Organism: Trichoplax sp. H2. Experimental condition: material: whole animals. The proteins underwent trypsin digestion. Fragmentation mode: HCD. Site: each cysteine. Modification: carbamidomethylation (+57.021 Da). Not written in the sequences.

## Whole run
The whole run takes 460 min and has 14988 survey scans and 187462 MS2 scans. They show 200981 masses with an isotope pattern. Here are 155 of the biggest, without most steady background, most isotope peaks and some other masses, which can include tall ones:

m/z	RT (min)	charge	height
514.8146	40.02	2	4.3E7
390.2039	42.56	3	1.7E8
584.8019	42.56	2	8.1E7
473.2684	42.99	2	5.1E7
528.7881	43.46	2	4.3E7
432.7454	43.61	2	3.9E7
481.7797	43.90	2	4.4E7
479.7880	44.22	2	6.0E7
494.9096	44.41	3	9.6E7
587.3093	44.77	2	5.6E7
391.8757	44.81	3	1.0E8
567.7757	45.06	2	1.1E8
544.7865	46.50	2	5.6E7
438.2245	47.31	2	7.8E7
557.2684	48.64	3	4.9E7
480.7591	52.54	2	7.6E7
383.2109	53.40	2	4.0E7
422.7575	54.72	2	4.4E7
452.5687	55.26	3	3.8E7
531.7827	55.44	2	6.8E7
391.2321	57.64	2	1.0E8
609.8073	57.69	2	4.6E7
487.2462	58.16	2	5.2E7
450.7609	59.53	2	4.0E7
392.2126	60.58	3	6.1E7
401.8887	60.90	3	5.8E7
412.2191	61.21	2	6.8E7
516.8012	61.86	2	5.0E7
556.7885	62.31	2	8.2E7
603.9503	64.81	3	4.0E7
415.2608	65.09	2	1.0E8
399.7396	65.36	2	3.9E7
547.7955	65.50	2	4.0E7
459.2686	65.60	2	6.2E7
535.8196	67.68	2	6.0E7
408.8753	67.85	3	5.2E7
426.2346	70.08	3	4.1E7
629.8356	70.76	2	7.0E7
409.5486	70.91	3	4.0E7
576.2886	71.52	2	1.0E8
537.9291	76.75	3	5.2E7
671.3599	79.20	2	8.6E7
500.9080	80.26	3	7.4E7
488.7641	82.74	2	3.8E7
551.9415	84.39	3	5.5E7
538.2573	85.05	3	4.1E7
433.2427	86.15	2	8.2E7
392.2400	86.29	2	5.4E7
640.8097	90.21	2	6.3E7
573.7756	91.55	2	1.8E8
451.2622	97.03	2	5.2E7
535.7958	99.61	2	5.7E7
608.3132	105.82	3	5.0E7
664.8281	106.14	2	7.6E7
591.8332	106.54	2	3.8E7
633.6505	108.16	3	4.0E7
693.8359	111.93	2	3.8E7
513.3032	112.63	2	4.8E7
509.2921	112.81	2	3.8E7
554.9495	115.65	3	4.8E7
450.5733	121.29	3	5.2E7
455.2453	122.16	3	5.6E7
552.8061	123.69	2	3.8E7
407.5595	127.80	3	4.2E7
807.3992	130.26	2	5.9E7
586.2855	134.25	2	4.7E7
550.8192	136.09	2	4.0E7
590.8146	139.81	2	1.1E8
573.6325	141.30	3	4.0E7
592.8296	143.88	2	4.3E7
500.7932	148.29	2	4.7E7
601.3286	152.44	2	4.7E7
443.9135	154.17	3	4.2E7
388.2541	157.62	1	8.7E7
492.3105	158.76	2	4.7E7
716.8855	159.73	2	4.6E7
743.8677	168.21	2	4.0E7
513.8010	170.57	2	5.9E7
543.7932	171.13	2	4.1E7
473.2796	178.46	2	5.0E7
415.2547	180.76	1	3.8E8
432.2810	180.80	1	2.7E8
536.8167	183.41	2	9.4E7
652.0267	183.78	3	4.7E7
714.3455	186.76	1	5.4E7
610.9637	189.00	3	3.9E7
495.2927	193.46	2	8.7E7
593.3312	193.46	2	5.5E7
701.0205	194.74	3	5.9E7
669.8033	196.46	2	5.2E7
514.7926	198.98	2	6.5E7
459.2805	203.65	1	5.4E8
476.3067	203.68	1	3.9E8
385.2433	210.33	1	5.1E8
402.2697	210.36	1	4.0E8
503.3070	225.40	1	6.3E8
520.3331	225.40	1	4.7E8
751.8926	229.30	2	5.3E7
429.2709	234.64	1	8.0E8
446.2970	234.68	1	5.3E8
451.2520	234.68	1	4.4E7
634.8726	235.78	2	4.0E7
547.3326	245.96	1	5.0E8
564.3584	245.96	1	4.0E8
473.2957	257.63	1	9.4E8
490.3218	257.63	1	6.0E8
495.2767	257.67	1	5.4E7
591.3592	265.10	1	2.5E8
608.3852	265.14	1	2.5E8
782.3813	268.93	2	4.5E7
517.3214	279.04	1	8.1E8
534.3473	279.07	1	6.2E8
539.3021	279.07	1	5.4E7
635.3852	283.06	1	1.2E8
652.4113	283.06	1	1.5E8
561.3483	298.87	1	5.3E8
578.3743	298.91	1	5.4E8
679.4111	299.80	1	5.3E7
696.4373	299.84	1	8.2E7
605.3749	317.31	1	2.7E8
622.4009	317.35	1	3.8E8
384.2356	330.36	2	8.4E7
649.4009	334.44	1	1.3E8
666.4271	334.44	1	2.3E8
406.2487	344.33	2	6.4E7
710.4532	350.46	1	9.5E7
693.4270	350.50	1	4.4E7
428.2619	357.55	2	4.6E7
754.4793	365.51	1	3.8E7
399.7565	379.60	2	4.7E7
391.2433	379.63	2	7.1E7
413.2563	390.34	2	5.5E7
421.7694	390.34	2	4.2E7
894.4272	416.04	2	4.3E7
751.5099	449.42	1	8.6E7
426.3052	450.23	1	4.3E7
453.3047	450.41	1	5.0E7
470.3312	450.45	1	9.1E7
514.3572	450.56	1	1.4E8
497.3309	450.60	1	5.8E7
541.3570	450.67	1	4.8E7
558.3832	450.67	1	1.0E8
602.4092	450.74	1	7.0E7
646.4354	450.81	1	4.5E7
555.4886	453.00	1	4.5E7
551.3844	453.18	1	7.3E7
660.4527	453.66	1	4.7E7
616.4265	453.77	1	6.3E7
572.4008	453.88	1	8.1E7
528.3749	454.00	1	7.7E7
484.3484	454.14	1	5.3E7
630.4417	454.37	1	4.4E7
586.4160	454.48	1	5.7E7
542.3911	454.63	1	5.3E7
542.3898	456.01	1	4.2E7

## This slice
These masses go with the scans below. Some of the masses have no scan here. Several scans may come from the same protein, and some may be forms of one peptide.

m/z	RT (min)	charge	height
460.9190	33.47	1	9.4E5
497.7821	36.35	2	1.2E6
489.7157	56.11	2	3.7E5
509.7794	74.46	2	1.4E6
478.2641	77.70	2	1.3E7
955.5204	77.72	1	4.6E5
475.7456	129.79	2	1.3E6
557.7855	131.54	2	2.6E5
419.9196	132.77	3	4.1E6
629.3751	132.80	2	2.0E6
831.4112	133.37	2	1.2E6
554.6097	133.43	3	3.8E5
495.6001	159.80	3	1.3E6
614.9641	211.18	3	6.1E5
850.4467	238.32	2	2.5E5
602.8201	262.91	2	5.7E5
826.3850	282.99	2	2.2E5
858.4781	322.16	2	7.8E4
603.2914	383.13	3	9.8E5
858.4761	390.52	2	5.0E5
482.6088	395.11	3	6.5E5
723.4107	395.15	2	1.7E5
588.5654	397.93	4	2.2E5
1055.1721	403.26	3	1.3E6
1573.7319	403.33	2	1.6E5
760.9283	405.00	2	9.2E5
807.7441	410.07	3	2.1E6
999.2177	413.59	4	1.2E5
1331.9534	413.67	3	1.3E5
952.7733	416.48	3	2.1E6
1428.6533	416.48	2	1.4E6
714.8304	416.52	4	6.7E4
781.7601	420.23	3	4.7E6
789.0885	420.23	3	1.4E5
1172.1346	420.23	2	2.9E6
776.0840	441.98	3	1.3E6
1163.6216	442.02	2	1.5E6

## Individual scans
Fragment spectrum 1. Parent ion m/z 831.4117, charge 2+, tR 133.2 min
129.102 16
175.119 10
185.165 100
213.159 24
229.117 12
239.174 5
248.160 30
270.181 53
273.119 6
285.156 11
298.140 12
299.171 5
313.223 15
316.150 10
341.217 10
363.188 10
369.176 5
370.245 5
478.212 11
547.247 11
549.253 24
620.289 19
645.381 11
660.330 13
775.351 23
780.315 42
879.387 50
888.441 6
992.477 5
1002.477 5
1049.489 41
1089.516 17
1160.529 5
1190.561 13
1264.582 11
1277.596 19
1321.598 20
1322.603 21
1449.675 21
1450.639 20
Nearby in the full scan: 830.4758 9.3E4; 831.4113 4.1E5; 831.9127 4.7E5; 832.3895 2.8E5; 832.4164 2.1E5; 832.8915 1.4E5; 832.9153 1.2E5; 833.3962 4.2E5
Best candidate: VIGAGSQGIVCAADDTK
Confidence: almost certain, 99%
Protein: Stress-activated protein kinase JNK (TRIADDRAFT_30150, B3S6T0, Trichoplax adhaerens)
Fragment annotation:
| m/z | ion |
|---|---|
| 129.10 | y(1)-H2O |
| 185.17 | a(2) |
| 213.16 | b(2) |
| 248.16 | y(2) |
| 270.18 | b(3) |
| 273.12 | GSQ internal |
| 299.17 | QGI internal |
| 313.22 | a(4) |
| 341.22 | b(4) |
| 363.19 | y(3) |
| 478.21 | y(4) |
| 549.25 | y(5) |
| 620.29 | y(6) |
| 780.32 | y(7) |
| 879.39 | y(8) |
| 992.48 | y(9) |
| 1049.49 | y(10) |
| 1160.53 | y(11)-NH3 |
| 1264.58 | y(12) |
| 1321.60 | y(13) |
| 1322.60 | y(13) iso1 |
| 1449.68 | y(15) |

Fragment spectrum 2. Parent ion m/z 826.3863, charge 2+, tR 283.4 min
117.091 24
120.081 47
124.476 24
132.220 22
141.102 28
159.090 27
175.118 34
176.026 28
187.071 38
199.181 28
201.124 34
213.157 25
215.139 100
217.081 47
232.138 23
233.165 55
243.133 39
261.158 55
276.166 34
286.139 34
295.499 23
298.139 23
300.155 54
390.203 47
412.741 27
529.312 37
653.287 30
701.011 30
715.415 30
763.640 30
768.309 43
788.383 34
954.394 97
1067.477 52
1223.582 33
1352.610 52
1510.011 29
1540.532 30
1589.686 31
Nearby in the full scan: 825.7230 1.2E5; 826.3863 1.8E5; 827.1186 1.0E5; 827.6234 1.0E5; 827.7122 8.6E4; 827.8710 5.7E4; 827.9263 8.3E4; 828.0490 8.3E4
Best candidate: DAIEGVLWDEYEGR
Confidence: almost certain, 99%
Protein: Trehalase (TRIADDRAFT_64009, B3RZE8, Trichoplax adhaerens)
Fragment annotation:
| m/z | ion |
|---|---|
| 159.09 | immonium W |
| 175.12 | y(1) |
| 187.07 | b(2) |
| 232.14 | y(2) |
| 286.14 | EGV internal |
| 300.16 | b(3) |
| 653.29 | y(5) |
| 768.31 | y(6) |
| 954.39 | y(7) |
| 1067.48 | y(8) |
| 1352.61 | y(11) |

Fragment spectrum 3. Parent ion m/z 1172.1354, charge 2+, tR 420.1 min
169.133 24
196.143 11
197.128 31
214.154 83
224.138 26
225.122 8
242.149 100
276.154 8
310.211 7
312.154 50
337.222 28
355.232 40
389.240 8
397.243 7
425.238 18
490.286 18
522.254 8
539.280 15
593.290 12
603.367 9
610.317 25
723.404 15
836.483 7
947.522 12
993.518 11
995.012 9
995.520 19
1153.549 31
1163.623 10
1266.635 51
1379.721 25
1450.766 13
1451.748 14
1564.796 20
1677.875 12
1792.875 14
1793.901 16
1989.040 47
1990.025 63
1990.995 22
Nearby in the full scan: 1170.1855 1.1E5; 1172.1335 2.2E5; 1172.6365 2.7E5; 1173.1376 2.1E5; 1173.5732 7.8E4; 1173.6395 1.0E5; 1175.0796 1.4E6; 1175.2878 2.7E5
Best candidate: QIIPVDLNAILCFNELTLEK
Confidence: almost certain, 99%
Protein: Trehalase (TRIADDRAFT_64009, B3RZE8, Trichoplax adhaerens)
Fragment annotation:
| m/z | ion |
|---|---|
| 169.13 | PV-CO internal |
| 197.13 | PV internal |
| 214.15 | a(2) |
| 224.14 | b(2)-H2O |
| 225.12 | b(2)-NH3 |
| 242.15 | b(2) |
| 276.15 | y(2) |
| 310.21 | IPV internal |
| 312.15 | PVD internal |
| 337.22 | b(3)-H2O |
| 355.23 | b(3) |
| 389.24 | y(3) |
| 425.24 | IPVD internal |
| 490.29 | y(4) |
| 539.28 | PVDLN internal |
| 603.37 | y(5) |
| 610.32 | PVDLNA internal |
| 947.52 | b(9)-NH3 |
| 993.52 | y(8) |
| 995.01 | y(17)++ |
| 995.52 | y(17)++ iso1 |
| 1153.55 | y(9) |
| 1163.62 | precursor-NH3++ |
| 1266.64 | y(10) |
| 1379.72 | y(11) |
| 1450.77 | y(12) |
| 1564.80 | y(13) |
| 1677.88 | y(14) |
| 1989.04 | y(17) |

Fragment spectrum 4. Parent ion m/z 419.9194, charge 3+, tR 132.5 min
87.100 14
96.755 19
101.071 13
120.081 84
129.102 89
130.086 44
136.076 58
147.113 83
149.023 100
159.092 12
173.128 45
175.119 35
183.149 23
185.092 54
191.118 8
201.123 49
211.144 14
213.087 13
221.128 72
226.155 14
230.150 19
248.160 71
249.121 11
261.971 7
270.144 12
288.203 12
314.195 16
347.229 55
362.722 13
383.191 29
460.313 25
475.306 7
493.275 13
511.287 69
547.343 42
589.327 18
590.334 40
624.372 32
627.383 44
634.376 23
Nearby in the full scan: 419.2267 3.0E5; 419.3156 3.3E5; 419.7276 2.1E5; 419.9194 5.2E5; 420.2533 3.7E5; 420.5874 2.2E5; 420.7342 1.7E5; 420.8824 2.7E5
Best candidate: KPIGDLSSIVTK
Confidence: almost certain, 99%
Protein: Trehalase (TRIADDRAFT_64009, B3RZE8, Trichoplax adhaerens)
Fragment annotation:
| m/z | ion |
|---|---|
| 129.10 | y(1)-H2O |
| 130.09 | y(1)-NH3 |
| 147.11 | y(1) |
| 226.16 | b(2) |
| 230.15 | y(2)-H2O |
| 248.16 | y(2) |
| 347.23 | y(3) |
| 383.19 | PIGD internal |
| 460.31 | y(4) |
| 493.28 | b(5)-H2O |
| 511.29 | b(5) |
| 547.34 | y(5) |
| 624.37 | b(6) |
| 634.38 | y(6) |

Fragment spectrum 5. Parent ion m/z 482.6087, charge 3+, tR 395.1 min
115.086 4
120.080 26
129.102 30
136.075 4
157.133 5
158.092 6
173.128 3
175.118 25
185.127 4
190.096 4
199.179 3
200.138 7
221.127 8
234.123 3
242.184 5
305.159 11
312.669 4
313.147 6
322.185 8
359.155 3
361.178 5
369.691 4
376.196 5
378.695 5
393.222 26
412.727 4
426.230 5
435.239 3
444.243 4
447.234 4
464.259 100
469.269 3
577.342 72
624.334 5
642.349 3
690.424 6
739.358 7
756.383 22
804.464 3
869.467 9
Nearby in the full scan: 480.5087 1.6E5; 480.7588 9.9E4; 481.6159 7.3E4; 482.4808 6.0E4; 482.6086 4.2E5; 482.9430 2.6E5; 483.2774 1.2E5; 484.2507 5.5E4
Best candidate: LKDSPTNILAAFR
Confidence: highly likely, 95%
Protein: Trehalase (TRIADDRAFT_64009, B3RZE8, Trichoplax adhaerens)
Fragment annotation:
| m/z | ion |
|---|---|
| 120.08 | immonium F |
| 157.13 | LA-CO internal |
| 158.09 | y(1)-NH3 |
| 175.12 | y(1) |
| 185.13 | LA internal |
| 242.18 | b(2) |
| 305.16 | y(2)-NH3 |
| 312.67 | b(6)-H2O++ |
| 313.15 | PTN internal |
| 322.19 | y(2) |
| 369.69 | b(7)-H2O++ |
| 376.20 | y(3)-NH3 |
| 378.70 | b(7)++ |
| 393.22 | y(3) |
| 426.23 | b(4)-H2O |
| 435.24 | b(8)++ |
| 444.24 | b(4) |
| 447.23 | y(4)-NH3 |
| 464.26 | y(4) |
| 577.34 | y(5) |
| 624.33 | b(6)-H2O |
| 690.42 | y(6) |
| 739.36 | b(7)-NH3 |
| 756.38 | b(7) |
| 804.46 | y(7) |
| 869.47 | b(8) |

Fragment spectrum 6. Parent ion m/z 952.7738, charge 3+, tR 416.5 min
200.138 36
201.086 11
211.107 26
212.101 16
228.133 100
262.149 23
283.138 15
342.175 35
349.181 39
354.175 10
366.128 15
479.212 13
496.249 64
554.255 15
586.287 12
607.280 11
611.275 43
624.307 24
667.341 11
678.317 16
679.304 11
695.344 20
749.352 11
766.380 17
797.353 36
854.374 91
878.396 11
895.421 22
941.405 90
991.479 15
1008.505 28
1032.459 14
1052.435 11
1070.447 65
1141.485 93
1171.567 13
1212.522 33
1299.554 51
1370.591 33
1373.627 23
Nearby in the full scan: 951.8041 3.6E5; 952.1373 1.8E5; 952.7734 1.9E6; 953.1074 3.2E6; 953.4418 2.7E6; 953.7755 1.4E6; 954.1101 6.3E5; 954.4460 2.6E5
Best candidate: NLNPNAAAELYSDIASAAESGWDFSSR
Confidence: almost certain, 99%
Protein: Trehalase (TRIADDRAFT_64009, B3RZE8, Trichoplax adhaerens)
Fragment annotation:
| m/z | ion |
|---|---|
| 200.14 | a(2) |
| 201.09 | AE internal |
| 211.11 | b(2)-NH3 |
| 212.10 | NP internal |
| 228.13 | b(2) |
| 262.15 | y(2) |
| 283.14 | PNA internal |
| 342.18 | b(3) |
| 349.18 | y(3) |
| 354.18 | PNAA internal |
| 366.13 | YSD internal |
| 479.21 | LYSD internal |
| 496.25 | y(4) |
| 554.26 | PNAAAE internal |
| 607.28 | b(6)-NH3 |
| 611.28 | y(5) |
| 624.31 | b(6) |
| 678.32 | b(7)-NH3 |
| 695.34 | b(7) |
| 749.35 | b(8)-NH3 |
| 766.38 | b(8) |
| 797.35 | y(6) |
| 854.37 | y(7) |
| 878.40 | b(9)-NH3 |
| 895.42 | b(9) |
| 941.41 | y(8) |
| 991.48 | b(10)-NH3 |
| 1008.51 | b(10) |
| 1052.44 | y(9)-H2O |
| 1070.45 | y(9) |
| 1141.49 | y(10) |
| 1171.57 | b(11) |
| 1212.52 | y(11) |
| 1299.55 | y(12) |
| 1370.59 | y(13) |
| 1373.63 | b(13) |

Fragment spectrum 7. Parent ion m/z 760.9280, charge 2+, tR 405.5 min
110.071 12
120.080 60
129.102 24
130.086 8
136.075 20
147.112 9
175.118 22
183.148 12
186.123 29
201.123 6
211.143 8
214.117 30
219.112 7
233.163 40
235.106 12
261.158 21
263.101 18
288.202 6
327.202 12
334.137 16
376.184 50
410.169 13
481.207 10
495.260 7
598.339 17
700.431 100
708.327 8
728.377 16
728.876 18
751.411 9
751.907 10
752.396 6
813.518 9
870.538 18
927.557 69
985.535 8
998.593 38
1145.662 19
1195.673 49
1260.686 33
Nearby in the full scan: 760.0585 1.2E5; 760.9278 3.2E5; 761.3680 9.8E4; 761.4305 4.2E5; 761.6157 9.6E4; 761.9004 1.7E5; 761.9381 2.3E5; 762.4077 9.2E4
Best candidate: IFDFAGGIPTTLLR
Confidence: almost certain, 99%
Protein: Trehalase (TRIADDRAFT_64009, B3RZE8, Trichoplax adhaerens)
Fragment annotation:
| m/z | ion |
|---|---|
| 120.08 | immonium F |
| 175.12 | y(1) |
| 183.15 | IP-CO internal |
| 211.14 | IP internal |
| 219.11 | FA internal |
| 233.16 | a(2) |
| 235.11 | FD-CO internal |
| 261.16 | b(2) |
| 263.10 | FD internal |
| 288.20 | y(2) |
| 334.14 | DFA internal |
| 376.18 | b(3) |
| 410.17 | FDF internal |
| 481.21 | FDFA internal |
| 700.43 | y(6) |
| 708.33 | b(7) |
| 813.52 | y(7) |
| 870.54 | y(8) |
| 927.56 | y(9) |
| 998.59 | y(10) |
| 1145.66 | y(11) |
| 1260.69 | y(12) |

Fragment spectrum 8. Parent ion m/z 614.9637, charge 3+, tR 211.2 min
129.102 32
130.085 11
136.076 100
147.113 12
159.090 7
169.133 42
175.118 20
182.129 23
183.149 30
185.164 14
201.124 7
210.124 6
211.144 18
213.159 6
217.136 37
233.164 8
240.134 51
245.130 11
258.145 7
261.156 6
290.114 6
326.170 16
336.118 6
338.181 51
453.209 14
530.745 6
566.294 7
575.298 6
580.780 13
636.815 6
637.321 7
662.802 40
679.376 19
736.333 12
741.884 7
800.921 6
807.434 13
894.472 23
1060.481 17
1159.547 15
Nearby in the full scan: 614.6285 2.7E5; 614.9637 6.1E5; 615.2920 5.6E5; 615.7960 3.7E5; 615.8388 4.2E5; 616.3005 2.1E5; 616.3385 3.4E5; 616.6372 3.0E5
Best candidate: GTVLFPGDDHLDQWNK with an M+1 precursor
Confidence: highly likely, 90%
Protein: Stress-activated protein kinase JNK (TRIADDRAFT_30150, B3S6T0, Trichoplax adhaerens)
Fragment annotation:
| m/z | ion |
|---|---|
| 129.10 | y(1)-H2O |
| 130.09 | y(1)-NH3 |
| 147.11 | y(1) |
| 159.09 | immonium W |
| 240.13 | b(3)-H2O |
| 258.15 | b(3) |
| 261.16 | y(2) |
| 575.30 | y(4) |
| 662.80 | y(11)++ |
| 736.33 | y(12)++ |

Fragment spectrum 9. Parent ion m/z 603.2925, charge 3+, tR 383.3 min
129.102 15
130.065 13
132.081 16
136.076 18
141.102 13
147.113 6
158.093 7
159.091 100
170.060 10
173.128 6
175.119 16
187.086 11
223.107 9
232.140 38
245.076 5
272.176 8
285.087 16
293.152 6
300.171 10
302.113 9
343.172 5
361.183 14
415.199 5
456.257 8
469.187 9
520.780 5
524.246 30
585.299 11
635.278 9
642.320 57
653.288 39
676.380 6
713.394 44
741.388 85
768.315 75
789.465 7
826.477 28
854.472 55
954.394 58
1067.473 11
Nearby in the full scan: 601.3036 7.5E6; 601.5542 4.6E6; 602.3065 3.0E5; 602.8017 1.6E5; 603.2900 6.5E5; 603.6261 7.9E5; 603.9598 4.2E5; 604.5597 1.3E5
Compared with scan 2, this peptide measures about 156.10 Da heavier. Shared peaks include scan 2's y(1), y(2), y(5), y(6), y(7) and y(8). Shifted by that mass: that scan's b(2) to 343.17 (b(3) here), b(3) to 456.26 (b(4) here).
Best candidate: RDAIEGVLWDEYEGR
Confidence: almost certain, 99%
Protein: Trehalase (TRIADDRAFT_64009, B3RZE8, Trichoplax adhaerens)
Fragment annotation:
| m/z | ion |
|---|---|
| 136.08 | immonium Y |
| 158.09 | y(1)-NH3 |
| 159.09 | immonium W |
| 175.12 | y(1) |
| 232.14 | y(2) |
| 245.08 | DE internal |
| 272.18 | LW-CO internal |
| 293.15 | b(5)++ |
| 300.17 | LW internal |
| 302.11 | WD internal |
| 343.17 | b(3) |
| 361.18 | y(3) |
| 415.20 | LWD internal |
| 456.26 | b(4) |
| 469.19 | y(7)-NH3++ |
| 520.78 | b(9)++ |
| 524.25 | y(4) |
| 585.30 | b(5) |
| 635.28 | y(5)-H2O |
| 642.32 | b(6) |
| 653.29 | y(5) |
| 713.39 | a(7) |
| 741.39 | b(7) |
| 768.32 | y(6) |
| 826.48 | a(8) |
| 854.47 | b(8) |
| 954.39 | y(7) |
| 1067.47 | y(8) |

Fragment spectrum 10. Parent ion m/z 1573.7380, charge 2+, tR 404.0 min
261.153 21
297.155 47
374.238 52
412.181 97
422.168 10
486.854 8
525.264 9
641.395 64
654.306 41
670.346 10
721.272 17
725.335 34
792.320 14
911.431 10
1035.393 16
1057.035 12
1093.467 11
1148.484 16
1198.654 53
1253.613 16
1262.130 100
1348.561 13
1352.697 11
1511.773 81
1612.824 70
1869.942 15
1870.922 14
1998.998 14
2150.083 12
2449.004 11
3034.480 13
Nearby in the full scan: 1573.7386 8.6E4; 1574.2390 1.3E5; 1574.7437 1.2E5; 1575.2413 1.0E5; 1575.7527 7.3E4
Best candidate: [-17.0265]-QYFSDPAQDLEAWTPTDWKENPAVLNK
Confidence: almost certain, 99%
Protein: Trehalase (TRIADDRAFT_64009, B3RZE8, Trichoplax adhaerens)
Fragment annotation:
| m/z | ion |
|---|---|
| 261.15 | y(2) |
| 297.16 | PAQ internal |
| 374.24 | y(3) |
| 412.18 | DPAQ internal |
| 422.17 | b(3) |
| 525.26 | PAQDL internal |
| 641.40 | y(6) |
| 654.31 | PAQDLE internal |
| 721.27 | b(6) |
| 792.32 | b(7) |
| 1035.39 | b(9) |
| 1148.48 | b(10) |
| 1198.65 | y(10) |
| 1253.61 | y(22)-NH3++ |
| 1262.13 | y(22)++ |
| 1348.56 | b(12) |
| 1511.77 | y(13) |
| 1612.82 | y(14) |
| 1869.94 | y(16) |
| 1999.00 | y(17) |

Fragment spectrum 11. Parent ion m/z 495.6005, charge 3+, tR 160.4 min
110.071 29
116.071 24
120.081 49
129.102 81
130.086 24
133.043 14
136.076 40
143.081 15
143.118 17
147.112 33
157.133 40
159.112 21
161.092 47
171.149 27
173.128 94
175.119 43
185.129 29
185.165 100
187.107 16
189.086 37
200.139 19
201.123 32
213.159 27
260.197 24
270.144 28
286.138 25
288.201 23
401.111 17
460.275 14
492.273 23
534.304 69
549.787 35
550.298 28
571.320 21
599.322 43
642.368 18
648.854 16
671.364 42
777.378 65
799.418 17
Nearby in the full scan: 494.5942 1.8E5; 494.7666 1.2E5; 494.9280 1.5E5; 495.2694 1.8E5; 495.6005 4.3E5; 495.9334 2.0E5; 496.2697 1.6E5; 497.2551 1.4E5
Best candidate: TSVVDALQHPYVR
Confidence: almost certain, 99%
Protein: Stress-activated protein kinase JNK (TRIADDRAFT_30150, B3S6T0, Trichoplax adhaerens)
Fragment annotation:
| m/z | ion |
|---|---|
| 110.07 | immonium H |
| 136.08 | immonium Y |
| 161.09 | a(2) |
| 175.12 | y(1) |
| 189.09 | b(2) |
| 270.14 | b(3)-H2O |
| 286.14 | VDA internal |
| 492.27 | y(8)++ |
| 534.30 | y(4) |
| 549.79 | y(9)++ |
| 599.32 | y(10)++ |
| 648.85 | y(11)++ |
| 671.36 | y(5) |
| 799.42 | y(6) |

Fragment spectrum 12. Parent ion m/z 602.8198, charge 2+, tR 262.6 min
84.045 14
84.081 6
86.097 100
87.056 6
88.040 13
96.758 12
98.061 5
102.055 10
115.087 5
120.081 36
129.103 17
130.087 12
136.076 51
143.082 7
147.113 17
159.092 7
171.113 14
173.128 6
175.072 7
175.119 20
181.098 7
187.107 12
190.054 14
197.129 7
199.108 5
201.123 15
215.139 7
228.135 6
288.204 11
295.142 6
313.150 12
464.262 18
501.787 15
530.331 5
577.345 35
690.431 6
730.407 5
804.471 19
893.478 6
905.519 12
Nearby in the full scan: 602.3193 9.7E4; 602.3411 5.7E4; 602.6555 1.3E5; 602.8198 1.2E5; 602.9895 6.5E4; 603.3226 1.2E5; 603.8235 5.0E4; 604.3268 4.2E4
Against scan 5, this peptide measures about 241.18 Da lighter. Recurring here: that scan's y(1), y(4), y(5), y(6) and y(7).
Best candidate: DSPTNILAAFR
Confidence: almost certain, 99%
Protein: Trehalase (TRIADDRAFT_64009, B3RZE8, Trichoplax adhaerens)
Fragment annotation:
| m/z | ion |
|---|---|
| 86.10 | immonium L/I |
| 87.06 | immonium N |
| 88.04 | a(1) |
| 115.09 | AA-CO internal |
| 120.08 | immonium F |
| 143.08 | AA internal |
| 171.11 | PT-CO internal |
| 175.07 | a(2) |
| 175.12 | y(1) |
| 181.10 | PT-H2O internal |
| 199.11 | PT internal |
| 228.14 | NI internal |
| 295.14 | PTN-H2O internal |
| 313.15 | PTN internal |
| 464.26 | y(4) |
| 501.79 | y(9)++ |
| 577.35 | y(5) |
| 690.43 | y(6) |
| 804.47 | y(7) |
| 905.52 | y(8) |

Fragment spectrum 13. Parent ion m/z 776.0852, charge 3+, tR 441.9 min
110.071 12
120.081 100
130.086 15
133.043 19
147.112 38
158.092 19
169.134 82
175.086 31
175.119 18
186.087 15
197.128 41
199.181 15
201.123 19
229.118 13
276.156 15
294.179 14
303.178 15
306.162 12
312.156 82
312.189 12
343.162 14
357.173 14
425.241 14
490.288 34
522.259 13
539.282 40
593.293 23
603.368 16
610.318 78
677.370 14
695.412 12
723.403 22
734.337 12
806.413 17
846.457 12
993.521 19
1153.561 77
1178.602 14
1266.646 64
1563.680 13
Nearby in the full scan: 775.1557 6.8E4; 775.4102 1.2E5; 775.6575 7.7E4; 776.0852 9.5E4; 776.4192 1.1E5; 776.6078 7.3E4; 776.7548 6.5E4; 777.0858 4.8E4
Compared with scan 3, the neutral mass is about 17.02 Da lighter. Shared peaks include that scan's y(2), y(4), y(5), y(8), y(9) and y(10).
Best candidate: [-17.0265]-QIIPVDLNAILCFNELTLEK
Confidence: highly likely, 90%
Protein: Trehalase (TRIADDRAFT_64009, B3RZE8, Trichoplax adhaerens)
Fragment annotation:
| m/z | ion |
|---|---|
| 120.08 | immonium F |
| 130.09 | y(1)-NH3 |
| 133.04 | immonium C(cam) |
| 147.11 | y(1) |
| 197.13 | a(2) |
| 276.16 | y(2) |
| 312.16 | PVD internal |
| 343.16 | DLN internal |
| 425.24 | IPVD internal |
| 490.29 | y(4) |
| 539.28 | PVDLN internal |
| 603.37 | y(5) |
| 610.32 | PVDLNA internal |
| 846.46 | y(7) |
| 993.52 | y(8) |
| 1153.56 | y(9) |
| 1266.65 | y(10) |

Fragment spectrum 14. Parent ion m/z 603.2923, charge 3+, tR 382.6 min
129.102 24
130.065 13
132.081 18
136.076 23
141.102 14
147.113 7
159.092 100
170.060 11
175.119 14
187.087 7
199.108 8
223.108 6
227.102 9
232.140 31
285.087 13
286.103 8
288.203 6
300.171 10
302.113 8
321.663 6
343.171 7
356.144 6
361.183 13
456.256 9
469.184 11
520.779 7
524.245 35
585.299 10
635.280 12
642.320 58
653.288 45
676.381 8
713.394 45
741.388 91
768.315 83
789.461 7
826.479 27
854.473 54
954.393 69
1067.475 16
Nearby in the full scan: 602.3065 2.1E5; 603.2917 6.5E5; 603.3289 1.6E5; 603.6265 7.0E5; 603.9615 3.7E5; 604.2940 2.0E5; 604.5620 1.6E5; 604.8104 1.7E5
The same precursor as scan 9. Recurring here: scan 9's y(1), y(2), y(3), y(4), y(5), y(6), y(7) and y(8).
Best candidate: RDAIEGVLWDEYEGR
Confidence: almost certain, 99%
Protein: Trehalase (TRIADDRAFT_64009, B3RZE8, Trichoplax adhaerens)
Fragment annotation:
| m/z | ion |
|---|---|
| 136.08 | immonium Y |
| 159.09 | immonium W |
| 175.12 | y(1) |
| 232.14 | y(2) |
| 300.17 | LW internal |
| 302.11 | WD internal |
| 321.66 | b(6)++ |
| 343.17 | b(3) |
| 361.18 | y(3) |
| 456.26 | b(4) |
| 469.18 | y(7)-NH3++ |
| 520.78 | b(9)++ |
| 524.25 | y(4) |
| 585.30 | b(5) |
| 635.28 | y(5)-H2O |
| 642.32 | b(6) |
| 653.29 | y(5) |
| 713.39 | a(7) |
| 741.39 | b(7) |
| 768.32 | y(6) |
| 826.48 | a(8) |
| 854.47 | b(8) |
| 954.39 | y(7) |
| 1067.48 | y(8) |

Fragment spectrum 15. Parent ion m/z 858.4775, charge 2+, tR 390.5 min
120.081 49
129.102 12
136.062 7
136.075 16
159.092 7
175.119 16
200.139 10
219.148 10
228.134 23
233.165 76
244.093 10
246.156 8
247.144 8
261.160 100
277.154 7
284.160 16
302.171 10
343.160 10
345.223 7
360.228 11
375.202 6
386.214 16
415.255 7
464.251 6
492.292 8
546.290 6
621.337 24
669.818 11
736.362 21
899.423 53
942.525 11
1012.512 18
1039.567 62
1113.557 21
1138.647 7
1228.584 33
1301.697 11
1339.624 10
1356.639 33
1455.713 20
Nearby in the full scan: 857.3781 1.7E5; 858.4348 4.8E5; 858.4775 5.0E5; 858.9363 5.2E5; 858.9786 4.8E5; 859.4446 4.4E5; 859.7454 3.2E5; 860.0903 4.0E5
Best candidate: TSLIYVPNPFVVPGGR
Confidence: highly likely, 90%
Protein: Trehalase (TRIADDRAFT_64009, B3RZE8, Trichoplax adhaerens)
Fragment annotation:
| m/z | ion |
|---|---|
| 120.08 | immonium F |
| 136.08 | immonium Y |
| 175.12 | y(1) |
| 284.16 | b(3)-H2O |
| 302.17 | b(3) |
| 386.21 | y(4) |
| 415.26 | b(4) |
| 1039.57 | y(10) |
| 1301.70 | y(12) |

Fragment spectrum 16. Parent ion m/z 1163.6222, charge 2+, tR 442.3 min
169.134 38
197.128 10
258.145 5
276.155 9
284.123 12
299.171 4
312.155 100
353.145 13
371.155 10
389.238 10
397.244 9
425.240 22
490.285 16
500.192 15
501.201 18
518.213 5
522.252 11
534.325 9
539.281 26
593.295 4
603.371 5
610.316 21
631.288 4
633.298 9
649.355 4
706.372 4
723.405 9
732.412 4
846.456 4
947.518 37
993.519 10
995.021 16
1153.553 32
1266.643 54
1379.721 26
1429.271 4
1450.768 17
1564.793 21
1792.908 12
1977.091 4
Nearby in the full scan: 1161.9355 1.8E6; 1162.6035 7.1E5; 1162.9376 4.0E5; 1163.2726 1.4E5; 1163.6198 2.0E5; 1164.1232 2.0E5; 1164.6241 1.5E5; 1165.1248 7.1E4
The same neutral mass as scan 13, at another charge and at about the same time. Shared peaks include that scan's y(2), y(4), y(5), y(7), y(8), y(9) and y(10).
Best candidate: [-17.0265]-QIIPVDLNAILCFNELTLEK
Confidence: almost certain, 99%
Protein: Trehalase (TRIADDRAFT_64009, B3RZE8, Trichoplax adhaerens)
Fragment annotation:
| m/z | ion |
|---|---|
| 197.13 | a(2) |
| 258.15 | y(2)-H2O |
| 276.16 | y(2) |
| 299.17 | LNA internal |
| 312.16 | PVD internal |
| 389.24 | y(3) |
| 425.24 | IPVD internal |
| 490.29 | y(4) |
| 534.33 | b(5) |
| 539.28 | PVDLN internal |
| 603.37 | y(5) |
| 610.32 | PVDLNA internal |
| 649.36 | b(6) |
| 732.41 | y(6) |
| 846.46 | y(7) |
| 947.52 | b(9) |
| 993.52 | y(8) |
| 995.02 | y(17)++ |
| 1153.55 | y(9) |
| 1266.64 | y(10) |
| 1379.72 | y(11) |
| 1450.77 | y(12) |
| 1564.79 | y(13) |
| 1792.91 | y(15) |

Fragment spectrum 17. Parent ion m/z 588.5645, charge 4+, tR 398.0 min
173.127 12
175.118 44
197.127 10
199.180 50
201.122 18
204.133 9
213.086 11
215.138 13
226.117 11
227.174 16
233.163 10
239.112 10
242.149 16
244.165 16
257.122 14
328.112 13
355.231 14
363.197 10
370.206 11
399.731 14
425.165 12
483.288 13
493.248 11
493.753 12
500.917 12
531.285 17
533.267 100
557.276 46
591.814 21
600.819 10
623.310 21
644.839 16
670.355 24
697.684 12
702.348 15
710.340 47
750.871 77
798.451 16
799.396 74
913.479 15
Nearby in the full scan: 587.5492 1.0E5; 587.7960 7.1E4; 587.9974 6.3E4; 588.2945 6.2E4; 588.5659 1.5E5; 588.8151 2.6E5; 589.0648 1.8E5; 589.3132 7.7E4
Best candidate: IIQQLGTPPDDFLDKLGHSTR
Confidence: almost certain, 99%
Protein: Stress-activated protein kinase JNK (TRIADDRAFT_30150, B3S6T0, Trichoplax adhaerens)
Fragment annotation:
| m/z | ion |
|---|---|
| 175.12 | y(1) |
| 199.18 | a(2) |
| 213.09 | PD internal |
| 227.17 | b(2) |
| 242.15 | IQ internal |
| 257.12 | QQ internal |
| 328.11 | PDD internal |
| 355.23 | b(3) |
| 363.20 | y(3) |
| 370.21 | IQQ internal |
| 399.73 | y(7)++ |
| 425.17 | PPDD internal |
| 483.29 | b(4) |
| 500.92 | y(13)+++ |
| 533.27 | y(14)+++ |
| 557.28 | y(5) |
| 644.84 | y(11)++ |
| 670.36 | y(6) |
| 702.35 | y(12)++ |
| 750.87 | y(13)++ |
| 798.45 | y(7) |
| 799.40 | y(14)++ |
| 913.48 | y(8) |

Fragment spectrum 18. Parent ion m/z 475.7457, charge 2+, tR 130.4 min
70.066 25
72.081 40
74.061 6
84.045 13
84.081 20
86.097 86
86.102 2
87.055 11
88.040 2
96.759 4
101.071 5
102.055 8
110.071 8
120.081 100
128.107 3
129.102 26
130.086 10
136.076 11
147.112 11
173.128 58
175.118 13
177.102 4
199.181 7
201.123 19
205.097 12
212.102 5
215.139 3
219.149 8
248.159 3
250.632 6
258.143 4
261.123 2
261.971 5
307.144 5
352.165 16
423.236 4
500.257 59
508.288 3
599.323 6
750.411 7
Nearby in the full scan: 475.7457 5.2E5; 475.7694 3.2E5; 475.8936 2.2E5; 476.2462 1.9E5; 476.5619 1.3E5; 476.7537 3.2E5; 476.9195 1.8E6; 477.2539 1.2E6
Best candidate: FGFVPNGGR
Confidence: highly likely, 95%
Protein: Trehalase (TRIADDRAFT_64009, B3RZE8, Trichoplax adhaerens)
Fragment annotation:
| m/z | ion |
|---|---|
| 70.07 | immonium P |
| 72.08 | immonium V |
| 87.06 | immonium N |
| 120.08 | immonium F |
| 175.12 | y(1) |
| 177.10 | a(2) |
| 205.10 | b(2) |
| 212.10 | PN internal |
| 250.63 | y(5)++ |
| 352.17 | b(3) |
| 500.26 | y(5) |
| 599.32 | y(6) |

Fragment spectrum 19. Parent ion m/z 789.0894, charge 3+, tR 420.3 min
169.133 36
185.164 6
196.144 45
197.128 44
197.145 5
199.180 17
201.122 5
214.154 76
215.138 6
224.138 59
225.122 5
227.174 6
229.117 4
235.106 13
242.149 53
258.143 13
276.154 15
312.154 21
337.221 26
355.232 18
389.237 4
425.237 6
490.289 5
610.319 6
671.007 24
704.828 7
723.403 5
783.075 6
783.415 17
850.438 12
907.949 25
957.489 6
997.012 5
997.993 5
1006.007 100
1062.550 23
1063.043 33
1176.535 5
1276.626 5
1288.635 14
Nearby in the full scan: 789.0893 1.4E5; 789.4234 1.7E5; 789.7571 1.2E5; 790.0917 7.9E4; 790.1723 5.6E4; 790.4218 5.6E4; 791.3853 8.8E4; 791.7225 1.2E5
Best candidate: QIIPVDLNAILCFNELTLEK and a sodium ion in place of a proton (+21.982 Da), position not fixed by the fragments
Confidence: about even, 40%
Protein: Trehalase (TRIADDRAFT_64009, B3RZE8, Trichoplax adhaerens), if the peptide is right
Fragment annotation:
| m/z | ion |
|---|---|
| 169.13 | PV-CO internal |
| 197.13 | PV internal |
| 199.18 | II-CO internal |
| 201.12 | DL-CO internal |
| 214.15 | a(2) |
| 215.14 | LT internal |
| 224.14 | b(2)-H2O |
| 225.12 | b(2)-NH3 |
| 227.17 | II internal |
| 229.12 | DL internal |
| 242.15 | b(2) |
| 258.14 | y(2)-H2O |
| 276.15 | y(2) |
| 312.15 | PVD internal |
| 337.22 | b(3)-H2O |
| 355.23 | b(3) |
| 389.24 | y(3) |
| 425.24 | IPVD internal |
| 490.29 | y(4) |
| 610.32 | PVDLNA internal |
| 671.01 | y(17)+++ |
| 783.08 | precursor-H2O+++ |
| 783.42 | precursor-NH3+++ |
| 850.44 | y(14)++ |
| 907.95 | y(15)++ |
| 957.49 | y(16)++ |
| 997.01 | y(17)-H2O++ |
| 1006.01 | y(17)++ |
| 1062.55 | y(18)++ |
| 1063.04 | y(18)++ iso1 |

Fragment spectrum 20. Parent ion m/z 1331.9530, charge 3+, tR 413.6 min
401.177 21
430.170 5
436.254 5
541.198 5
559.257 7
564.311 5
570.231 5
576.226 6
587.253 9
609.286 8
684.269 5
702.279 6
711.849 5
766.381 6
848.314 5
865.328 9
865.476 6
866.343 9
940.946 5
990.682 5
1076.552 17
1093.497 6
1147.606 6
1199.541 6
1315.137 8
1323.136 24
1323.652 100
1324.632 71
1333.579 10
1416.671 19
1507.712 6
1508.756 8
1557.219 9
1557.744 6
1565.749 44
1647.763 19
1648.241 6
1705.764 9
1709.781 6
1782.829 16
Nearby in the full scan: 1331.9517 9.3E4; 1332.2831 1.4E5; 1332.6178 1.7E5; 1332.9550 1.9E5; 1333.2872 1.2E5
Best candidate: SGQQWDYPNSWPPLQQMAVAAMSGSEAPELKDEAFK
Confidence: highly likely, 90%
Protein: Trehalase (TRIADDRAFT_64009, B3RZE8, Trichoplax adhaerens)
Fragment annotation:
| m/z | ion |
|---|---|
| 401.18 | b(4) |
| 430.17 | QWD internal |
| 436.25 | PPLQ internal |
| 559.26 | a(5) |
| 564.31 | PPLQQ internal |
| 570.23 | b(5)-NH3 |
| 587.25 | b(5) |
| 609.29 | y(5) |
| 684.27 | b(6)-H2O |
| 702.28 | b(6) |
| 848.31 | b(7)-NH3 |
| 865.33 | b(7) |
| 1076.55 | y(9) |
| 1147.61 | y(10) |
| 1323.14 | y(25)++ |
| 1507.71 | y(14) |
| 1709.78 | y(16) |

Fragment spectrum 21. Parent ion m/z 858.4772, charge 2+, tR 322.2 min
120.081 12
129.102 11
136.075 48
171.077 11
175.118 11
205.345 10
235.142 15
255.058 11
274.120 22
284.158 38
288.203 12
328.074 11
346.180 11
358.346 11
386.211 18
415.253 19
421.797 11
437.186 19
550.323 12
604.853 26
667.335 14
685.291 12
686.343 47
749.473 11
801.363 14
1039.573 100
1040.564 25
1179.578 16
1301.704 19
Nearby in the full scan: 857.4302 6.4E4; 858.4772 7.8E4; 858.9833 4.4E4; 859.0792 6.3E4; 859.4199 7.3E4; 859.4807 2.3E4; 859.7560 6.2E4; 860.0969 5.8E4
The same precursor as scan 15, but 68 min earlier. Shared peaks include that scan's b(4), y(1), y(4), y(10) and y(12).
Best candidate: TSLIYVPNPFVVPGGR
Confidence: highly likely, 90%
Protein: Trehalase (TRIADDRAFT_64009, B3RZE8, Trichoplax adhaerens)
Fragment annotation:
| m/z | ion |
|---|---|
| 120.08 | immonium F |
| 136.08 | immonium Y |
| 171.08 | b(2)-H2O |
| 175.12 | y(1) |
| 284.16 | b(3)-H2O |
| 386.21 | y(4) |
| 415.25 | b(4) |
| 1039.57 | y(10) |
| 1301.70 | y(12) |

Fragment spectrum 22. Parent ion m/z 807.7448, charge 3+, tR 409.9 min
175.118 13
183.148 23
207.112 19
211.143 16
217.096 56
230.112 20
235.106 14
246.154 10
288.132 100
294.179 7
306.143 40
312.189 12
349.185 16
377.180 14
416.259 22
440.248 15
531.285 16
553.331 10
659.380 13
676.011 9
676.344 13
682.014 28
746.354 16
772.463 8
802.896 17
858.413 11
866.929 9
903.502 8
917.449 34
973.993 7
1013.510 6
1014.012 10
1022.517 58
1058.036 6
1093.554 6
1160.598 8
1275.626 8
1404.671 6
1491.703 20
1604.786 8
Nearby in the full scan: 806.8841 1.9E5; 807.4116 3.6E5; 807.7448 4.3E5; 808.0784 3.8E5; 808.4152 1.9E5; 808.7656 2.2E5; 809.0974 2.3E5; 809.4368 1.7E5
Best candidate: no confident match

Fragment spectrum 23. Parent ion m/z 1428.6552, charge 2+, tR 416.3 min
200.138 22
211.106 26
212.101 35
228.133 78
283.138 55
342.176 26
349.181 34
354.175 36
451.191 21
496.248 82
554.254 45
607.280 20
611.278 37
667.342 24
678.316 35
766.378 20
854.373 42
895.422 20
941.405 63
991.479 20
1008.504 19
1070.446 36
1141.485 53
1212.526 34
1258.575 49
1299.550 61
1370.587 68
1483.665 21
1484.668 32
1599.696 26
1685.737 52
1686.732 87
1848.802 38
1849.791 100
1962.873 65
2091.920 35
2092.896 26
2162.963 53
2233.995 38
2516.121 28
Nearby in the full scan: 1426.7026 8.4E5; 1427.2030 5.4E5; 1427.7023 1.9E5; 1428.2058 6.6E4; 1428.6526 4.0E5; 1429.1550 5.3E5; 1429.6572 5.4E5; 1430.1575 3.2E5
The same neutral mass as scan 6, in a different charge state and at about the same time. Shared peaks include that scan's y(5), y(7), y(8), y(9), y(10), y(11), y(12) and y(13).
Best candidate: NLNPNAAAELYSDIASAAESGWDFSSR
Confidence: almost certain, 99%
Protein: Trehalase (TRIADDRAFT_64009, B3RZE8, Trichoplax adhaerens)
Fragment annotation:
| m/z | ion |
|---|---|
| 200.14 | a(2) |
| 211.11 | b(2)-NH3 |
| 212.10 | NP internal |
| 228.13 | b(2) |
| 283.14 | PNA internal |
| 342.18 | b(3) |
| 349.18 | y(3) |
| 354.18 | PNAA internal |
| 496.25 | y(4) |
| 554.25 | PNAAAE internal |
| 607.28 | b(6)-NH3 |
| 611.28 | y(5) |
| 678.32 | b(7)-NH3 |
| 766.38 | b(8) |
| 854.37 | y(7) |
| 895.42 | b(9) |
| 941.41 | y(8) |
| 991.48 | b(10)-NH3 |
| 1008.50 | b(10) |
| 1070.45 | y(9) |
| 1141.49 | y(10) |
| 1212.53 | y(11) |
| 1299.55 | y(12) |
| 1370.59 | y(13) |
| 1483.67 | y(14) |
| 1484.67 | y(14) iso1 |
| 1685.74 | y(16) |
| 1686.73 | y(16) iso1 |
| 1848.80 | y(17) |

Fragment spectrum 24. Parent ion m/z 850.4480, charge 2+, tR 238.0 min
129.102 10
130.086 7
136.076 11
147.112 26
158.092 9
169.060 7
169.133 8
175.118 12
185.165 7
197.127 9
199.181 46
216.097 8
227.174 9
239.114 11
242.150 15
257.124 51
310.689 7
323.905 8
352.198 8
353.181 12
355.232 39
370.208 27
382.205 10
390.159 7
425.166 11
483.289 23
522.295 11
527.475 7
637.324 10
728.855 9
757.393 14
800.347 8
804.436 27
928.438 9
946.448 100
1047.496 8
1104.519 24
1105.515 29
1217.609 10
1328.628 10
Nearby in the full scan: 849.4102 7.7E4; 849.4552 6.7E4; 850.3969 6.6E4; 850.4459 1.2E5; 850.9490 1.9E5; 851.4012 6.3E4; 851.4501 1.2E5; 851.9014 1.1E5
Against scan 17, this peptide measures about 651.35 Da lighter. The peaks in common include scan 17's b(2), b(3) and b(4).
Best candidate: IIQQLGTPPDDFLDK
Confidence: almost certain, 99%
Protein: Stress-activated protein kinase JNK (TRIADDRAFT_30150, B3S6T0, Trichoplax adhaerens)
Fragment annotation:
| m/z | ion |
|---|---|
| 129.10 | y(1)-H2O |
| 130.09 | y(1)-NH3 |
| 147.11 | y(1) |
| 199.18 | a(2) |
| 227.17 | b(2) |
| 242.15 | IQ internal |
| 257.12 | QQ internal |
| 353.18 | GTPP internal |
| 355.23 | b(3) |
| 370.21 | IQQ internal |
| 425.17 | PPDD internal |
| 483.29 | b(4) |
| 522.30 | y(4) |
| 637.32 | y(5) |
| 728.86 | y(13)-NH3++ |
| 928.44 | y(8)-H2O |
| 946.45 | y(8) |
| 1047.50 | y(9) |
| 1104.52 | y(10) |
| 1105.52 | y(10) iso1 |
| 1217.61 | y(11) |
| 1328.63 | y(12)-NH3 |

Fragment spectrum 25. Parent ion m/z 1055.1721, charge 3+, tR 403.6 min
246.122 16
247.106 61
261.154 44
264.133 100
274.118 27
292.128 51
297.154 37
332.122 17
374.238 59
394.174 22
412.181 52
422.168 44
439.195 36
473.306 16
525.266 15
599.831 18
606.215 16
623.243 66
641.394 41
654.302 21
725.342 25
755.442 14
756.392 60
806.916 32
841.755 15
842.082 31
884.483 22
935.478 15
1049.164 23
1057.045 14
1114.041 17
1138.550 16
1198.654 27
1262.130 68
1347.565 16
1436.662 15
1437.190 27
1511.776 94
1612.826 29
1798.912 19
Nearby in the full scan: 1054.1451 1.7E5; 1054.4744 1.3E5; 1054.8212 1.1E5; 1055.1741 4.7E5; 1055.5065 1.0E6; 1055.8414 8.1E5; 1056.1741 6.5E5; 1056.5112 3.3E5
Against scan 10, this peptide measures about 17.03 Da heavier. Shared peaks include that scan's y(2), y(3), y(6), y(10), y(13), y(14) and y(22)++. Shifted by that mass: that scan's b(3) to 439.20.
Best candidate: QYFSDPAQDLEAWTPTDWKENPAVLNK
Confidence: almost certain, 99%
Protein: Trehalase (TRIADDRAFT_64009, B3RZE8, Trichoplax adhaerens)
Fragment annotation:
| m/z | ion |
|---|---|
| 261.15 | y(2) |
| 264.13 | a(2) |
| 274.12 | b(2)-H2O |
| 292.13 | b(2) |
| 297.15 | PAQ internal |
| 374.24 | y(3) |
| 412.18 | DPAQ internal |
| 422.17 | b(3)-NH3 |
| 439.20 | b(3) |
| 473.31 | y(4) |
| 525.27 | PAQDL internal |
| 599.83 | y(10)++ |
| 623.24 | b(5)-H2O |
| 641.39 | y(6) |
| 654.30 | PAQDLE internal |
| 755.44 | y(7) |
| 756.39 | y(13)++ |
| 806.92 | y(14)++ |
| 884.48 | y(8) |
| 935.48 | y(16)++ |
| 1049.16 | precursor-H2O+++ |
| 1114.04 | y(19)++ |
| 1198.65 | y(10) |
| 1262.13 | y(22)++ |
| 1511.78 | y(13) |
| 1612.83 | y(14) |
| 1798.91 | y(15) |

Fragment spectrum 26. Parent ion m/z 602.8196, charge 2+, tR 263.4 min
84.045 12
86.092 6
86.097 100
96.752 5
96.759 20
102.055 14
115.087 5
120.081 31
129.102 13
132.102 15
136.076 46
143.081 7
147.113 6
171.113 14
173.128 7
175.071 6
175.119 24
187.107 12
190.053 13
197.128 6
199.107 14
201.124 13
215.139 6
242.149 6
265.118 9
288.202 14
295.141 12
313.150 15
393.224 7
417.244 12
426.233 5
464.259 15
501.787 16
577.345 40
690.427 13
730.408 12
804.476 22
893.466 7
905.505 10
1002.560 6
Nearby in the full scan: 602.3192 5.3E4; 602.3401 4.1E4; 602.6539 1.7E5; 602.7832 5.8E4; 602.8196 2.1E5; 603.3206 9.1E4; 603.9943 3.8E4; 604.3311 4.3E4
The same precursor as scan 12. Recurring here: scan 12's y(1), y(4), y(5), y(6), y(7), y(8) and y(9)++.
Best candidate: DSPTNILAAFR
Confidence: almost certain, 99%
Protein: Trehalase (TRIADDRAFT_64009, B3RZE8, Trichoplax adhaerens)
Fragment annotation:
| m/z | ion |
|---|---|
| 86.10 | immonium L/I |
| 120.08 | immonium F |
| 171.11 | PT-CO internal |
| 175.07 | a(2) |
| 175.12 | y(1) |
| 199.11 | PT internal |
| 295.14 | PTN-H2O internal |
| 313.15 | PTN internal |
| 393.22 | y(3) |
| 464.26 | y(4) |
| 501.79 | y(9)++ |
| 577.35 | y(5) |
| 690.43 | y(6) |
| 804.48 | y(7) |
| 905.51 | y(8) |
| 1002.56 | y(9) |
Probably co-isolated: AAVPSGASTGIYEALELR (3+, m/z 602.32): b(2) 143.08, b(3) 242.15, y(2) 288.20, y(3) 417.24, b(5) 426.23, y(6) 730.41, y(7) 893.47

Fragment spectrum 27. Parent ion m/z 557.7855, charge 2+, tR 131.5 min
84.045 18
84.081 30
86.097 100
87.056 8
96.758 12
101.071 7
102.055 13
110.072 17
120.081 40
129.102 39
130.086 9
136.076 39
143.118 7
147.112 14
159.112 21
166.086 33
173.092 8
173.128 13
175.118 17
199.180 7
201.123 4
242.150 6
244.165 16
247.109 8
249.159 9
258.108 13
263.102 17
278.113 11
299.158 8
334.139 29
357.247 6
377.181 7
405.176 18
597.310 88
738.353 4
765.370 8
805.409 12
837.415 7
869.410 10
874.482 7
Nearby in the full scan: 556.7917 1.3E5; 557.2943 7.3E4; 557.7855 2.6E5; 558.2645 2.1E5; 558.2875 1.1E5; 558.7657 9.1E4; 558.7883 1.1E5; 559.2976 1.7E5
Best candidate: FDAAIPGNPGR
Confidence: almost certain, 99%
Protein: Trehalase (TRIADDRAFT_64009, B3RZE8, Trichoplax adhaerens)
Fragment annotation:
| m/z | ion |
|---|---|
| 86.10 | immonium L/I |
| 87.06 | immonium N |
| 120.08 | immonium F |
| 175.12 | y(1) |
| 258.11 | DAA internal |
| 263.10 | b(2) |
| 299.16 | y(6)++ |
| 334.14 | b(3) |
| 377.18 | a(4) |
| 405.18 | b(4) |
| 597.31 | y(6) |

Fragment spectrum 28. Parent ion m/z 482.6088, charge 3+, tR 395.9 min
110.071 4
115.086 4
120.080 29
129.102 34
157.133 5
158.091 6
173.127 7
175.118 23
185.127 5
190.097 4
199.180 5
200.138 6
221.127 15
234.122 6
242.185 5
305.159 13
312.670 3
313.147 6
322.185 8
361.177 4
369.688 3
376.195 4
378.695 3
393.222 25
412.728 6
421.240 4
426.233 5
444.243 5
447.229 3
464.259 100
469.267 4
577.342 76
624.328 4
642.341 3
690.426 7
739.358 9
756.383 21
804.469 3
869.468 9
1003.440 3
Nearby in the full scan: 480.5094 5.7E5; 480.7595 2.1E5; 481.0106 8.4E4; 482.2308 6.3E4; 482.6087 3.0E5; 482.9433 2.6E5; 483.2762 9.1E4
Same precursor as scan 5. Recurring here: scan 5's b(8), y(1), y(2), y(3), y(4), y(5), y(6) and y(7).
Best candidate: LKDSPTNILAAFR
Confidence: highly likely, 95%
Protein: Trehalase (TRIADDRAFT_64009, B3RZE8, Trichoplax adhaerens)
Fragment annotation:
| m/z | ion |
|---|---|
| 120.08 | immonium F |
| 157.13 | LA-CO internal |
| 158.09 | y(1)-NH3 |
| 175.12 | y(1) |
| 185.13 | LA internal |
| 242.19 | b(2) |
| 305.16 | y(2)-NH3 |
| 312.67 | b(6)-H2O++ |
| 313.15 | PTN internal |
| 322.19 | y(2) |
| 369.69 | b(7)-H2O++ |
| 376.20 | y(3)-NH3 |
| 378.70 | b(7)++ |
| 393.22 | y(3) |
| 426.23 | b(4)-H2O |
| 444.24 | b(4) |
| 447.23 | y(4)-NH3 |
| 464.26 | y(4) |
| 577.34 | y(5) |
| 624.33 | b(6)-H2O |
| 642.34 | b(6) |
| 690.43 | y(6) |
| 739.36 | b(7)-NH3 |
| 756.38 | b(7) |
| 804.47 | y(7) |
| 869.47 | b(8) |

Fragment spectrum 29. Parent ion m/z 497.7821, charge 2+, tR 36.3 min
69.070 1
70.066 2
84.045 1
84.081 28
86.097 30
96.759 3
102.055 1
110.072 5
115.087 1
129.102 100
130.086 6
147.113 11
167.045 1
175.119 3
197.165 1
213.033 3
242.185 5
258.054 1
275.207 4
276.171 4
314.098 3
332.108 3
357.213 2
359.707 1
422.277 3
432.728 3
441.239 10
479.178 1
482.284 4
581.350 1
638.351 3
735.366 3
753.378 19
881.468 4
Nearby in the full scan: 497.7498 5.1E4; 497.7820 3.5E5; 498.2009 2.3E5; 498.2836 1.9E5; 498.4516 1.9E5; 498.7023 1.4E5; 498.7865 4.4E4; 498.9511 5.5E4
Best candidate: IKDSEFKK
Confidence: almost certain, 99%
Protein: Trehalase (TRIADDRAFT_64009, B3RZE8, Trichoplax adhaerens)
Fragment annotation:
| m/z | ion |
|---|---|
| 84.05 | immonium E-H2O |
| 84.08 | immonium K-NH3 |
| 86.10 | immonium L/I |
| 102.06 | immonium E |
| 129.10 | y(1)-H2O |
| 130.09 | y(1)-NH3 |
| 147.11 | y(1) |
| 242.19 | b(2) |
| 275.21 | y(2) |
| 314.10 | DSE-H2O internal |
| 332.11 | DSE internal |
| 357.21 | b(3) |
| 422.28 | y(3) |
| 432.73 | y(7)-NH3++ |
| 441.24 | y(7)++ |
| 479.18 | DSEF internal |
| 638.35 | y(5) |
| 735.37 | y(6)-H2O |
| 753.38 | y(6) |
| 881.47 | y(7) |

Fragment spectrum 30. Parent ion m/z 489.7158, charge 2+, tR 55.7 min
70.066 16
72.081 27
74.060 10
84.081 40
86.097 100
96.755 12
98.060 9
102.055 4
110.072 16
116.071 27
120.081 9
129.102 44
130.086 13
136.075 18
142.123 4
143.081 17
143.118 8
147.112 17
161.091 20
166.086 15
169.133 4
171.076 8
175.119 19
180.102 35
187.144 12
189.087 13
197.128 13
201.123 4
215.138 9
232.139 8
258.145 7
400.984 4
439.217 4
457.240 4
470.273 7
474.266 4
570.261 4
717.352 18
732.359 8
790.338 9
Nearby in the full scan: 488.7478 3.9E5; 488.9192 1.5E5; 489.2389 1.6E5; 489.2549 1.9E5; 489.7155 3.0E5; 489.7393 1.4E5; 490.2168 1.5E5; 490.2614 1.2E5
Best candidate: STGYMYEK
Confidence: almost certain, 99%
Protein: Trehalase (TRIADDRAFT_64009, B3RZE8, Trichoplax adhaerens)
Fragment annotation:
| m/z | ion |
|---|---|
| 74.06 | immonium T |
| 84.08 | immonium K-NH3 |
| 102.06 | immonium E |
| 129.10 | y(1)-H2O |
| 130.09 | y(1)-NH3 |
| 136.08 | immonium Y |
| 147.11 | y(1) |
| 161.09 | a(2) |
| 171.08 | b(2)-H2O |
| 189.09 | b(2) |
| 258.15 | y(2)-H2O |
| 439.22 | y(3) |
| 570.26 | y(4) |
| 790.34 | y(6) |

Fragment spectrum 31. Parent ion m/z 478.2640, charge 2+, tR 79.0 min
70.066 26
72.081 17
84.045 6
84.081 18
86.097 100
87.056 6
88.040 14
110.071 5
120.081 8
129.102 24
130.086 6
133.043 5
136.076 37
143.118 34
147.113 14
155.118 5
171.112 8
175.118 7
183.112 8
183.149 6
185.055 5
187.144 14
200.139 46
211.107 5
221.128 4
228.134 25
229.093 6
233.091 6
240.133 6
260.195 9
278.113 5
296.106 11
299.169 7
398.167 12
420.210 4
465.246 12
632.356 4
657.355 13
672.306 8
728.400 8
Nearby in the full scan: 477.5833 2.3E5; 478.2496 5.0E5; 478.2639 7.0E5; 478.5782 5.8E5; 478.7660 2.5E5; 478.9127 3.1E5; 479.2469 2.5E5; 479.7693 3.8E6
Best candidate: NLAPNADIK
Confidence: almost certain, 99%
Protein: Trehalase (TRIADDRAFT_64009, B3RZE8, Trichoplax adhaerens)
Fragment annotation:
| m/z | ion |
|---|---|
| 70.07 | immonium P |
| 84.08 | immonium K-NH3 |
| 86.10 | immonium L/I |
| 87.06 | a(1) |
| 88.04 | immonium D |
| 129.10 | y(1)-H2O |
| 130.09 | y(1)-NH3 |
| 147.11 | y(1) |
| 200.14 | a(2) |
| 211.11 | b(2)-NH3 |
| 228.13 | b(2) |
| 260.20 | y(2) |
| 299.17 | b(3) |
| 398.17 | PNAD internal |
| 657.36 | y(6) |
| 728.40 | y(7) |

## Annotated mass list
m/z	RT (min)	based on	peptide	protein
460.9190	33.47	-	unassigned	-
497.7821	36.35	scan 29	IKDSEFKK	Trehalase (B3RZE8)
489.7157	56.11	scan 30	STGYMYEK	Trehalase (B3RZE8)
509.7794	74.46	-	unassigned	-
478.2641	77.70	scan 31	NLAPNADIK	Trehalase (B3RZE8)
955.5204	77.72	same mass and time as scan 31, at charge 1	NLAPNADIK	Trehalase (B3RZE8)
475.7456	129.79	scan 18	FGFVPNGGR	Trehalase (B3RZE8)
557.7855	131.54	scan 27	FDAAIPGNPGR	Trehalase (B3RZE8)
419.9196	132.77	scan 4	KPIGDLSSIVTK	Trehalase (B3RZE8)
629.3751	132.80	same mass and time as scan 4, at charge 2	KPIGDLSSIVTK	Trehalase (B3RZE8)
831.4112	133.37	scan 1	VIGAGSQGIVCAADDTK	Stress-activated protein kinase JNK (B3S6T0)
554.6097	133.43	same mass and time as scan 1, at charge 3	VIGAGSQGIVCAADDTK	Stress-activated protein kinase JNK (B3S6T0)
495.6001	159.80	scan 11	TSVVDALQHPYVR	Stress-activated protein kinase JNK (B3S6T0)
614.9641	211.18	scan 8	GTVLFPGDDHLDQWNK with an M+1 precursor	Stress-activated protein kinase JNK (B3S6T0)
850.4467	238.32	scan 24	IIQQLGTPPDDFLDK	Stress-activated protein kinase JNK (B3S6T0)
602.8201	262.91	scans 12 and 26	DSPTNILAAFR	Trehalase (B3RZE8)
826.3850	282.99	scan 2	DAIEGVLWDEYEGR	Trehalase (B3RZE8)
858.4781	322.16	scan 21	TSLIYVPNPFVVPGGR	Trehalase (B3RZE8)
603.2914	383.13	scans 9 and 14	RDAIEGVLWDEYEGR	Trehalase (B3RZE8)
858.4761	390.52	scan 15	TSLIYVPNPFVVPGGR	Trehalase (B3RZE8)
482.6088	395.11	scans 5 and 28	LKDSPTNILAAFR	Trehalase (B3RZE8)
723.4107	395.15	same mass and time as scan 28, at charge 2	LKDSPTNILAAFR	Trehalase (B3RZE8)
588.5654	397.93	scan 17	IIQQLGTPPDDFLDKLGHSTR	Stress-activated protein kinase JNK (B3S6T0)
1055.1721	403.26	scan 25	QYFSDPAQDLEAWTPTDWKENPAVLNK	Trehalase (B3RZE8)
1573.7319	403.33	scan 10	[-17.0265]-QYFSDPAQDLEAWTPTDWKENPAVLNK	Trehalase (B3RZE8)
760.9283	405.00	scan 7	IFDFAGGIPTTLLR	Trehalase (B3RZE8)
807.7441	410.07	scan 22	unassigned	-
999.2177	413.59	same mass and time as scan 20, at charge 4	SGQQWDYPNSWPPLQQMAVAAMSGSEAPELKDEAFK	Trehalase (B3RZE8)
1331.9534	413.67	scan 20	SGQQWDYPNSWPPLQQMAVAAMSGSEAPELKDEAFK	Trehalase (B3RZE8)
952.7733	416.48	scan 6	NLNPNAAAELYSDIASAAESGWDFSSR	Trehalase (B3RZE8)
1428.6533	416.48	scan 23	NLNPNAAAELYSDIASAAESGWDFSSR	Trehalase (B3RZE8)
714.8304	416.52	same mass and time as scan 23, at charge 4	NLNPNAAAELYSDIASAAESGWDFSSR	Trehalase (B3RZE8)
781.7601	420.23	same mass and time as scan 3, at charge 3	QIIPVDLNAILCFNELTLEK	Trehalase (B3RZE8)
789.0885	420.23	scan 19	QIIPVDLNAILCFNELTLEK with a sodium ion in place of a proton (+21.982 Da); the site is not settled (only a guess)	Trehalase (B3RZE8), if the peptide is right
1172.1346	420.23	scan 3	QIIPVDLNAILCFNELTLEK	Trehalase (B3RZE8)
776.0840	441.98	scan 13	[-17.0265]-QIIPVDLNAILCFNELTLEK	Trehalase (B3RZE8)
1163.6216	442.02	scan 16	[-17.0265]-QIIPVDLNAILCFNELTLEK	Trehalase (B3RZE8)

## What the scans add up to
- Scans 1, 8, 11, 17 and 24: 5 peptides of Stress-activated protein kinase JNK (TRIADDRAFT_30150, B3S6T0, Trichoplax adhaerens). These scans cover residues 23-39, 213-249 and 305-317 of its 363 residues.
- Scans 2, 3, 4, 5, 6, 7, 9, 10, 12, 13, 14, 15, 16, 18, 20, 21, 23, 25, 26, 27, 28, 29, 30 and 31: 16 peptides of Trehalase (TRIADDRAFT_64009, B3RZE8, Trichoplax adhaerens). These scans cover residues 60-81, 86-120, 147-162, 201-209, 293-319, 323-354, 376-390, 440-489 and 504-522 of its 588 residues. Scan 19 may belong here too.